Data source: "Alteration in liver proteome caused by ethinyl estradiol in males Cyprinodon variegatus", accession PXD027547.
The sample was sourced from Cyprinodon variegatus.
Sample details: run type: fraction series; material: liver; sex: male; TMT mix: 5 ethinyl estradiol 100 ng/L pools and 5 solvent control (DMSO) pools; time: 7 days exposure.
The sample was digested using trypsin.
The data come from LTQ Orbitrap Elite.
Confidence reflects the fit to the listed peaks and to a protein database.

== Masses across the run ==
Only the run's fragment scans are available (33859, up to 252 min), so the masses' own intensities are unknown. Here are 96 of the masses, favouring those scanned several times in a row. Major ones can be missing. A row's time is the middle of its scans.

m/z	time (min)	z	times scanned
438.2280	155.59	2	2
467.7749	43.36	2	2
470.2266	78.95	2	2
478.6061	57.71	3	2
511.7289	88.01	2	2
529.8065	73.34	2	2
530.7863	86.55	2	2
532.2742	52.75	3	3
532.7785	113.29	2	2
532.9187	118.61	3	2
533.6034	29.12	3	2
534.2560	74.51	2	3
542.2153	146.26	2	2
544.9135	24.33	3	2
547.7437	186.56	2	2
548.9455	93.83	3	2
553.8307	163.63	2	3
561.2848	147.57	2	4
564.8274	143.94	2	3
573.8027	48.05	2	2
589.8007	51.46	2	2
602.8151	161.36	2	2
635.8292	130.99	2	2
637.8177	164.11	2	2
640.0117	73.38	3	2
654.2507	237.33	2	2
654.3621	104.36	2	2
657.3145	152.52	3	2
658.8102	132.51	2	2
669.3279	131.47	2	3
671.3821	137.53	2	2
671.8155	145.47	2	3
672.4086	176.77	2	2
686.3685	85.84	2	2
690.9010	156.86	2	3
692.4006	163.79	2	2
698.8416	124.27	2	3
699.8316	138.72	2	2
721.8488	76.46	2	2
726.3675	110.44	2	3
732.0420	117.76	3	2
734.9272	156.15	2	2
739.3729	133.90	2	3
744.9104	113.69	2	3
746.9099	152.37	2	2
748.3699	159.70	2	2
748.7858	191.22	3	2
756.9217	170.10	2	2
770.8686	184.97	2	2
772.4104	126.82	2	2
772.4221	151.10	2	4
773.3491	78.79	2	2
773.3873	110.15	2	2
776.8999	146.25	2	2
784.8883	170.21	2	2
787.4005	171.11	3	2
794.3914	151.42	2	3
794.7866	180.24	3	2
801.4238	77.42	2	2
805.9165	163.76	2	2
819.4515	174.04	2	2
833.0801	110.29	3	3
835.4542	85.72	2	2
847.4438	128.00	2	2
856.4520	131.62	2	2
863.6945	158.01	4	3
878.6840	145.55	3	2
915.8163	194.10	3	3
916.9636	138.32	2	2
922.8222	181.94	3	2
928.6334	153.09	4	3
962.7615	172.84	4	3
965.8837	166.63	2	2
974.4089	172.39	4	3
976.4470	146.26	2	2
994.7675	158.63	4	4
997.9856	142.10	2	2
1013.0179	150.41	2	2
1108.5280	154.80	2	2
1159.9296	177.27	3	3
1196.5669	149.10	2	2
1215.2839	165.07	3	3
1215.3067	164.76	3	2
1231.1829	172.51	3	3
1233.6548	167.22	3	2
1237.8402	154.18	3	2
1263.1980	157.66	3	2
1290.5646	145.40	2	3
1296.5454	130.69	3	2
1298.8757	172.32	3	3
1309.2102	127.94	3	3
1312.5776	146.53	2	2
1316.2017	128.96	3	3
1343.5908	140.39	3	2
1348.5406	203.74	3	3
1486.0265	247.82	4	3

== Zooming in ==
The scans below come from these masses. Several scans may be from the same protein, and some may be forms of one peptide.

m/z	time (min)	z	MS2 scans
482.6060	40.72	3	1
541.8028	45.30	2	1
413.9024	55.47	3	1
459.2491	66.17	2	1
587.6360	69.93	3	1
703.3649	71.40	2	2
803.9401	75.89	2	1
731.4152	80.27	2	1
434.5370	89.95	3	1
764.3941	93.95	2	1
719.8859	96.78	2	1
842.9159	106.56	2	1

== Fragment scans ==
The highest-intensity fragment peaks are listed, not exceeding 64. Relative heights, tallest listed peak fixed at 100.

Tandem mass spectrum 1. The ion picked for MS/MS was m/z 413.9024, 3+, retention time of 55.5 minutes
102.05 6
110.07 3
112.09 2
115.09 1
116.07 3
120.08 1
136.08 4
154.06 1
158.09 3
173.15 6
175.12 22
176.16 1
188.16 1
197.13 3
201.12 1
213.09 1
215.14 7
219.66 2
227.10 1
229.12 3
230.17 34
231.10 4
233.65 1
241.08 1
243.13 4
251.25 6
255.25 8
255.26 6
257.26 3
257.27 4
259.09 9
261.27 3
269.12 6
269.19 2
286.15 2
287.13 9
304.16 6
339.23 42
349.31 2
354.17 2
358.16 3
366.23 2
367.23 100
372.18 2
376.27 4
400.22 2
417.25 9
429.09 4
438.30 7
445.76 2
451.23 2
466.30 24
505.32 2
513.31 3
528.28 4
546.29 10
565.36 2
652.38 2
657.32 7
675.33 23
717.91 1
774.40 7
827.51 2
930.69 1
Assignment: [TMT6plex]-HVVEEIER, probability 99%
From: Galactokinase (A0A3Q2GA27)
Peak annotations:
Imm-E: 102.05
Imm-H: 110.07
Imm-R-NH3: 112.09
y1-NH3: 158.09
y1: 175.12
internal VE-CO: 201.12
internal EI-CO: 215.14
internal VE: 229.12
whole tag: 230.17
internal EE-CO: 231.10
b2^2+: 233.65
internal EE-H2O: 241.08
internal EI: 243.13
internal EE: 259.09
y2-H2O: 286.15
y2-NH3: 287.13
y2: 304.16
a1: 339.23
internal EEI-H2O: 354.17
internal VEE: 358.16
b1: 367.23
internal EEI: 372.18
y3-NH3: 400.22
y3: 417.25
a2: 438.30
b2: 466.30
y4-H2O: 528.28
y4: 546.29
b3: 565.36
y5-H2O: 657.32
y5: 675.33
y6: 774.40

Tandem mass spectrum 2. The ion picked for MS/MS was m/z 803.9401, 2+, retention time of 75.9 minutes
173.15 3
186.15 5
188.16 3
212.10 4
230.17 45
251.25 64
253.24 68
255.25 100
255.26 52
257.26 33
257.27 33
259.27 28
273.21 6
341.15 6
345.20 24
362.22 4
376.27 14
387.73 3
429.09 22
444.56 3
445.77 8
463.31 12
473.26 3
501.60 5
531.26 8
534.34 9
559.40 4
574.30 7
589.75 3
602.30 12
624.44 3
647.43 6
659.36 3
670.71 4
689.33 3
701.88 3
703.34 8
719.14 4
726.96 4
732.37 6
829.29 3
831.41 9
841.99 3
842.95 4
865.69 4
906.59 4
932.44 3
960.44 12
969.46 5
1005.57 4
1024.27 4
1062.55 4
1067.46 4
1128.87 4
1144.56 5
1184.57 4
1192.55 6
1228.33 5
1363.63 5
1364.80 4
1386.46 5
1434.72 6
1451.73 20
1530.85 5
Assignment: [TMT6plex]-DQETQELASK[TMT6plex], probability 99%
From: Purine rich element binding protein B (A0A3Q2CEF5)
Peak annotations:
whole tag: 230.17
b1: 345.20
y1: 376.27
y2: 463.31
b2: 473.26
y3: 534.34
a3: 574.30
b3: 602.30
y4: 647.43
b4: 703.34
b5: 831.41
b6: 960.44
y7: 1005.57
b8: 1144.56

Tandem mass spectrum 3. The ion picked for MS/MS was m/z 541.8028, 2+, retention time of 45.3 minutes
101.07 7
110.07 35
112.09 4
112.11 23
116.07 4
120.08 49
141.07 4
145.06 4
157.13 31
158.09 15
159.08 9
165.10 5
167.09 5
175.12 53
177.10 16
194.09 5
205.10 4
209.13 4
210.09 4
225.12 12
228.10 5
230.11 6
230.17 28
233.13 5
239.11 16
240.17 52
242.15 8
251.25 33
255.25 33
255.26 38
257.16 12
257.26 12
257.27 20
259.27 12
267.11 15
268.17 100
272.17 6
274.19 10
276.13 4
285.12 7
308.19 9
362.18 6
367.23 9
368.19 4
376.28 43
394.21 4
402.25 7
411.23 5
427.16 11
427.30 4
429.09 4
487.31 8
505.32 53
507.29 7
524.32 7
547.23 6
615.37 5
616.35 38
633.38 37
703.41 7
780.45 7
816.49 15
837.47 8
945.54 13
Assignment: HELVTQLSR, probability 85%
From: Hexose-6-phosphate dehydrogenase (glucose 1-dehydrogenase) (A0A3Q2CHZ9)
Peak annotations:
Imm-Q: 101.07
Imm-H: 110.07
Imm-R-NH3: 112.09
y1-NH3: 158.09
y1: 175.12
a2: 239.11
b2: 267.11
b3-H2O: 362.18
y6: 703.41
y7: 816.49
y8: 945.54

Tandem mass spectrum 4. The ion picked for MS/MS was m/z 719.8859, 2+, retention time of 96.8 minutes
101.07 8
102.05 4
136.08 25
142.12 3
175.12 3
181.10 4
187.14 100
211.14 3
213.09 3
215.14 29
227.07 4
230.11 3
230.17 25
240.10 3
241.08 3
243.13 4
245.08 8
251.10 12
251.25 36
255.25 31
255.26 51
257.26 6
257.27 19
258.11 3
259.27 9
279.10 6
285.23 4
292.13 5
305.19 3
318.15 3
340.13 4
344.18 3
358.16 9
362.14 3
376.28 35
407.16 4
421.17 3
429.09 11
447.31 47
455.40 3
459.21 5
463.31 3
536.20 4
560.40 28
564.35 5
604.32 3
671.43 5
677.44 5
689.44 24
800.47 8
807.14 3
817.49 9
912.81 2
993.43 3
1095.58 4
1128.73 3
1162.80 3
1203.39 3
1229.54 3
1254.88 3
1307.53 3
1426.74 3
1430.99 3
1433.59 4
Assignment: TLEDYQELAK[TMT6plex], probability 99%
From: Hexose-6-phosphate dehydrogenase (glucose 1-dehydrogenase) (A0A3Q2CHZ9)
Peak annotations:
Imm-Q: 101.07
Imm-E: 102.05
Imm-Y: 136.08
a2: 187.14
b2: 215.14
internal ED-H2O: 227.07
internal QE-CO: 230.11
whole tag: 230.17
internal QE-H2O: 240.10
internal LE: 243.13
internal ED: 245.08
internal DY-CO: 251.10
internal QE: 258.11
internal DY: 279.10
internal YQ: 292.13
b3: 344.18
internal LED: 358.16
y1: 376.28
internal DYQ: 407.16
internal YQE: 421.17
y2: 447.31
b4: 459.21
internal EDYQ: 536.20
y3: 560.40
y4-H2O: 671.43
y4: 689.44
y5-NH3: 800.47
y5: 817.49
y7: 1095.58

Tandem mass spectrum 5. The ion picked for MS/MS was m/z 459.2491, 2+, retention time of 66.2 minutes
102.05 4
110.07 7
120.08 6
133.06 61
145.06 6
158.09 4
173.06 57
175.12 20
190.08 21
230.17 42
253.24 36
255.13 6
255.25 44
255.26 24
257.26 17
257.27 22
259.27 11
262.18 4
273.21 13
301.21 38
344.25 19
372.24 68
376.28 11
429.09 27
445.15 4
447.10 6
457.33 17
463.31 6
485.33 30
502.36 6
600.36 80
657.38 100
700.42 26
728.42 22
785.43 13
Assignment: [TMT6plex]-AAIDGAGN, probability 99%
From: Thymopoietin b (A0A3Q2CQ06)
Peak annotations:
y1: 133.06
y2-NH3: 173.06
y2: 190.08
whole tag: 230.17
a1: 273.21
b1: 301.21
a2: 344.25
b2: 372.24
a3: 457.33
b3: 485.33
b4: 600.36
b5: 657.38
a6: 700.42
b6: 728.42
b7: 785.43

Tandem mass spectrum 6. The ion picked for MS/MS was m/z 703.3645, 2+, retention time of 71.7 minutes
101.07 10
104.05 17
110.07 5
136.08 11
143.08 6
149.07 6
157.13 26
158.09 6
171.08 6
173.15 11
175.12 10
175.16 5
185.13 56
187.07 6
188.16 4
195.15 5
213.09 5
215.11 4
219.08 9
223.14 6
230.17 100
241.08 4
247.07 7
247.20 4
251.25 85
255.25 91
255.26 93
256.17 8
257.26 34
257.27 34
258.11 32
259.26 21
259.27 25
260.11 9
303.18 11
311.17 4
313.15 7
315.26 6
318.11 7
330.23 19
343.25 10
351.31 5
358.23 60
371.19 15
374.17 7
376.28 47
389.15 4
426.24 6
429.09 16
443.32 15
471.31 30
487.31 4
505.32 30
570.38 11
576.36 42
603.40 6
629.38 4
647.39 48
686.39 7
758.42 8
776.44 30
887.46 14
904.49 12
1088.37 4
Assignment: LAADMQEAAEK[TMT6plex], probability 99%
From: Hexose-6-phosphate dehydrogenase (glucose 1-dehydrogenase) (A0A3Q2CHZ9)
Peak annotations:
Imm-Q: 101.07
Imm-M: 104.05
a2: 157.13
b2: 185.13
whole tag: 230.17
b3: 256.17
internal AAD: 258.11
internal ADM: 318.11
b4: 371.19
y1: 376.28
internal MQE: 389.15
y2-H2O: 487.31
y2: 505.32
y3: 576.36
y4-H2O: 629.38
y4: 647.39
y5-H2O: 758.42
y5: 776.44
y6-NH3: 887.46
y6: 904.49

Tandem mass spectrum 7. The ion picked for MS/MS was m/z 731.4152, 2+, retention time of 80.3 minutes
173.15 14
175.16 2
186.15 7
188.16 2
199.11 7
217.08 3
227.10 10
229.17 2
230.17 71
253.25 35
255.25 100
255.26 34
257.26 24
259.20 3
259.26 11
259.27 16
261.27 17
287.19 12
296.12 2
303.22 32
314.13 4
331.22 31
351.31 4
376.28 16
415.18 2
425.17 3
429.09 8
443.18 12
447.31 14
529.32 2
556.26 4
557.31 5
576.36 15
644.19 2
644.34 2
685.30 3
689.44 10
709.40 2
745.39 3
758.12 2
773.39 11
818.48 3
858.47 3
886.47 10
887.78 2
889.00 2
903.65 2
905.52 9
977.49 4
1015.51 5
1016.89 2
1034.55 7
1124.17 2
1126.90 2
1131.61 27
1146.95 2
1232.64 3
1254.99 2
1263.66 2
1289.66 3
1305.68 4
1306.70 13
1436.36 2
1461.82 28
Assignment: [TMT6plex]-TPESEIEAK[TMT6plex], probability 99%
From: Carboxypeptidase B (A0A3Q2G073)
Peak annotations:
whole tag: 230.17
internal PES-H2O: 296.12
a1: 303.22
internal PES: 314.13
b1: 331.22
y1: 376.28
internal PESE: 443.18
y2: 447.31
a3: 529.32
internal PESEI: 556.26
b3: 557.31
y3: 576.36
b4: 644.34
internal PESEIE: 685.30
y4: 689.44
a5: 745.39
b5: 773.39
y5: 818.48
a6: 858.47
b6: 886.47
y6: 905.52
b7: 1015.51
y7: 1034.55
y8: 1131.61
p: 1461.82

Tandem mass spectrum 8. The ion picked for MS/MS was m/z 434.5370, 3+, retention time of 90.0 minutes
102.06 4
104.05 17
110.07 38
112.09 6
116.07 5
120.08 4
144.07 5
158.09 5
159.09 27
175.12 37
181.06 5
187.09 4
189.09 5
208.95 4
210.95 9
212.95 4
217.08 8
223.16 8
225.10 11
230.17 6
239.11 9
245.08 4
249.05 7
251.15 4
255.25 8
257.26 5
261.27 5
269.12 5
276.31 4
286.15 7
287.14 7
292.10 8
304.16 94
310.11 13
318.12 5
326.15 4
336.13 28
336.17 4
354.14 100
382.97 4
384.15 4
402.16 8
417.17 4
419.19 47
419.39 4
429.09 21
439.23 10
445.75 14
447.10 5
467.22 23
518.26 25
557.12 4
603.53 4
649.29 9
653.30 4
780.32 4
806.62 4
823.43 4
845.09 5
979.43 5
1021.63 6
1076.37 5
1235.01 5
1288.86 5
Assignment: DTHIWMVDER, probability 99%
From: Hexose-6-phosphate dehydrogenase (glucose 1-dehydrogenase) (A0A3Q2CHZ9)
Peak annotations:
Imm-E: 102.06
Imm-M: 104.05
Imm-H: 110.07
Imm-R-NH3: 112.09
y1-NH3: 158.09
Imm-W: 159.09
y1: 175.12
a2: 189.09
b2: 217.08
internal HI-CO: 223.16
internal TH: 239.11
internal DE: 245.08
internal HI: 251.15
y2-H2O: 286.15
y2-NH3: 287.14
y2: 304.16
a3: 326.15
b3-H2O: 336.13
b3: 354.14
y3-NH3: 402.16
y3: 419.19
a4: 439.23
b4: 467.22
y4: 518.26
y5: 649.29
b5: 653.30

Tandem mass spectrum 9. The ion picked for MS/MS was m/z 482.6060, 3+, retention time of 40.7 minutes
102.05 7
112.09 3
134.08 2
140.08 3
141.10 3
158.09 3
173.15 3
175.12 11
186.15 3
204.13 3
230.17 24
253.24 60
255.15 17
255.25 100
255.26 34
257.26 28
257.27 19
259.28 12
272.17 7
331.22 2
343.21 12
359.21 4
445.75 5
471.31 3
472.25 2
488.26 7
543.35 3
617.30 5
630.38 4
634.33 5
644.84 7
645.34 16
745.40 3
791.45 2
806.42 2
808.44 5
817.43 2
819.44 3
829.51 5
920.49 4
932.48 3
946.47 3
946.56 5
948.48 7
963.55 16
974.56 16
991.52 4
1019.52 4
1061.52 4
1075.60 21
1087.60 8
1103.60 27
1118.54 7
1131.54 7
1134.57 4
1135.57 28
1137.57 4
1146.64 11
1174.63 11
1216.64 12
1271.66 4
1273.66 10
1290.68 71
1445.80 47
Assignment: [TMT6plex]-EEEK[TMT6plex]EAPR, probability 99%
From: Hexose-6-phosphate dehydrogenase (glucose 1-dehydrogenase) (A0A3Q2CHZ9)
Peak annotations:
Imm-E: 102.05
Imm-R-NH3: 112.09
y1-NH3: 158.09
y1: 175.12
whole tag: 230.17
y2-NH3: 255.15
y2: 272.17
a1: 331.22
y3: 343.21
b1: 359.21
y4: 472.25
b2: 488.26
b3: 617.30
y5: 829.51
a4: 946.56
b4: 974.56
a5: 1075.60
y7: 1087.60
b5: 1103.60
a6: 1146.64
b6: 1174.63
p: 1445.80

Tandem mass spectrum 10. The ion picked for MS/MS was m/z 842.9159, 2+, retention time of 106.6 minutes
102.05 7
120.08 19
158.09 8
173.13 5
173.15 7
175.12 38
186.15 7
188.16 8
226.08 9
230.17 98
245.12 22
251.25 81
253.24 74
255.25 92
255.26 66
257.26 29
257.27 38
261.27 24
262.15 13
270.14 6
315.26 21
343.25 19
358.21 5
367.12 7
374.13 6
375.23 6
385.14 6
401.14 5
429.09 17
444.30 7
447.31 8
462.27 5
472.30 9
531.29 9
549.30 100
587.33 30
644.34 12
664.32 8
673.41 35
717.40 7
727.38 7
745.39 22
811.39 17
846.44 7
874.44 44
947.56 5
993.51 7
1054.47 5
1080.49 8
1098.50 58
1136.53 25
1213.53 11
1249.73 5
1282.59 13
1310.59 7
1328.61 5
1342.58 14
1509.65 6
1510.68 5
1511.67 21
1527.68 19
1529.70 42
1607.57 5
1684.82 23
Assignment: [TMT6plex]-LEDGTEFDSSISR, probability 99%
From: peptidylprolyl isomerase (A0A3Q2CXS1)
Peak annotations:
Imm-E: 102.05
Imm-F: 120.08
y1-NH3: 158.09
y1: 175.12
whole tag: 230.17
y2-NH3: 245.12
y2: 262.15
a1: 315.26
b1: 343.25
y3-NH3: 358.21
y3: 375.23
a2: 444.30
y4: 462.27
b2: 472.30
y5-H2O: 531.29
y5: 549.30
b3: 587.33
b4: 644.34
y6: 664.32
a5: 717.40
b5-H2O: 727.38
b5: 745.39
y7: 811.39
a6: 846.44
b6: 874.44
y10-H2O: 1080.49
y10: 1098.50
b8: 1136.53
y11: 1213.53
b10: 1310.59
y12: 1342.58
p: 1684.82

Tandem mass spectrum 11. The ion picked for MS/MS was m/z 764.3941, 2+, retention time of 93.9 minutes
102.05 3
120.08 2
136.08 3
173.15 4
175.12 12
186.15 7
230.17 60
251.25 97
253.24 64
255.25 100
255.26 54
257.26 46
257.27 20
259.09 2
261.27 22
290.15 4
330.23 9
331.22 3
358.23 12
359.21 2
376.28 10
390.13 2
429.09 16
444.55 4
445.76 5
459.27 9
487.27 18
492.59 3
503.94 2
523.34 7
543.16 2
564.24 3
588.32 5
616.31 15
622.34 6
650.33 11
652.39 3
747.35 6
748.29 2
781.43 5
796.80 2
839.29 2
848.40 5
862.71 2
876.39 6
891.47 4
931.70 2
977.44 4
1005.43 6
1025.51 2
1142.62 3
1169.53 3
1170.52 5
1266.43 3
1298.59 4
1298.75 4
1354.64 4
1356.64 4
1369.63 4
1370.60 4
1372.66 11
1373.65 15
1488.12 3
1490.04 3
Assignment: [TMT6plex]-QEEMEEFK[TMT6plex], probability 90%
From: Uncharacterized protein (A0A3Q2EF52)
Peak annotations:
Imm-E: 102.05
Imm-F: 120.08
whole tag: 230.17
a1: 330.23
b1: 358.23
y1: 376.28
a2: 459.27
b2: 487.27
y2: 523.34
a3: 588.32
b3: 616.31
y3: 652.39
b4: 747.35
y4: 781.43
a5: 848.40
b5: 876.39
a6: 977.44
b6: 1005.43

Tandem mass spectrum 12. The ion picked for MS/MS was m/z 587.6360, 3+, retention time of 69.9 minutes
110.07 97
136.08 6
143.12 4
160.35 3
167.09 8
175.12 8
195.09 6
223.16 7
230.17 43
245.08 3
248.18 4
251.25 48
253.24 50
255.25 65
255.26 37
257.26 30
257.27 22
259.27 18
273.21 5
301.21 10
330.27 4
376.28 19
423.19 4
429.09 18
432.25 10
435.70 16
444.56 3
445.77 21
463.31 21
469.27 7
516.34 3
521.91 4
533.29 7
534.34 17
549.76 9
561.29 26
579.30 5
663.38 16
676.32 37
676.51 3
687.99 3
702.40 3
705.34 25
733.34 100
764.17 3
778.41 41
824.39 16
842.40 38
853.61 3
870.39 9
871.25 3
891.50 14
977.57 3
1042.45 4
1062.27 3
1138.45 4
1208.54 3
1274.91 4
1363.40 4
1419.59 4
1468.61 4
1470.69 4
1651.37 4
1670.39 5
Assignment: [TMT6plex]-AMEN[Deamidated]GHIDEASK[TMT6plex], probability 99%
From: Oxysterol-binding protein (A0A3Q2CZ15)
Peak annotations:
Imm-H: 110.07
internal GH-CO: 167.09
internal GH: 195.09
whole tag: 230.17
internal EN[Deamidated]: 245.08
a1: 273.21
b1: 301.21
y1: 376.28
b2: 432.25
b6^2+: 435.70
y2: 463.31
y3-H2O: 516.34
a3: 533.29
y3: 534.34
b8^2+: 549.76
b3: 561.29
y4: 663.38
b4: 676.32
a5: 705.34
b5: 733.34
y5: 778.41
a6: 842.40
b6: 870.39
y6: 891.50

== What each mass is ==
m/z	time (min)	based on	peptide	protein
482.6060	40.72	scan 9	[TMT6plex]-EEEK[TMT6plex]EAPR	Hexose-6-phosphate dehydrogenase (glucose 1-dehydrogenase) (A0A3Q2CHZ9)
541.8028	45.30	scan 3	HELVTQLSR	Hexose-6-phosphate dehydrogenase (glucose 1-dehydrogenase) (A0A3Q2CHZ9)
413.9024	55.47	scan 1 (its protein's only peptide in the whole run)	[TMT6plex]-HVVEEIER	Galactokinase (A0A3Q2GA27) (rests on one peptide)
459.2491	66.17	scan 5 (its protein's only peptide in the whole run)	[TMT6plex]-AAIDGAGN	Thymopoietin b (A0A3Q2CQ06) (rests on one peptide)
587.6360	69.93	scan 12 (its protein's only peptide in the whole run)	[TMT6plex]-AMEN[Deamidated]GHIDEASK[TMT6plex]	Oxysterol-binding protein (A0A3Q2CZ15) (rests on one peptide)
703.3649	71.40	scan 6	LAADMQEAAEK[TMT6plex]	Hexose-6-phosphate dehydrogenase (glucose 1-dehydrogenase) (A0A3Q2CHZ9)
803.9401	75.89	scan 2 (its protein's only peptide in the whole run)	[TMT6plex]-DQETQELASK[TMT6plex]	Purine rich element binding protein B (A0A3Q2CEF5) (rests on one peptide)
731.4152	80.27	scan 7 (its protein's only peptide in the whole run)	[TMT6plex]-TPESEIEAK[TMT6plex]	Carboxypeptidase B (A0A3Q2G073) (rests on one peptide)
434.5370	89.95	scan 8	DTHIWMVDER	Hexose-6-phosphate dehydrogenase (glucose 1-dehydrogenase) (A0A3Q2CHZ9)
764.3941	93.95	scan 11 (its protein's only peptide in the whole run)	[TMT6plex]-QEEMEEFK[TMT6plex]	Uncharacterized protein (A0A3Q2EF52) (rests on one peptide)
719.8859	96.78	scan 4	TLEDYQELAK[TMT6plex]	Hexose-6-phosphate dehydrogenase (glucose 1-dehydrogenase) (A0A3Q2CHZ9)
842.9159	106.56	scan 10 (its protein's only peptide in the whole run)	[TMT6plex]-LEDGTEFDSSISR	peptidylprolyl isomerase (A0A3Q2CXS1) (rests on one peptide)

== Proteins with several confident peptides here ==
- Scans 3, 4, 6, 8 and 9: 5 peptides of Hexose-6-phosphate dehydrogenase (glucose 1-dehydrogenase) (A0A3Q2CHZ9). These scans cover residues 20-27, 118-127, 566-576, 612-621 and 751-759 of its 790 residues.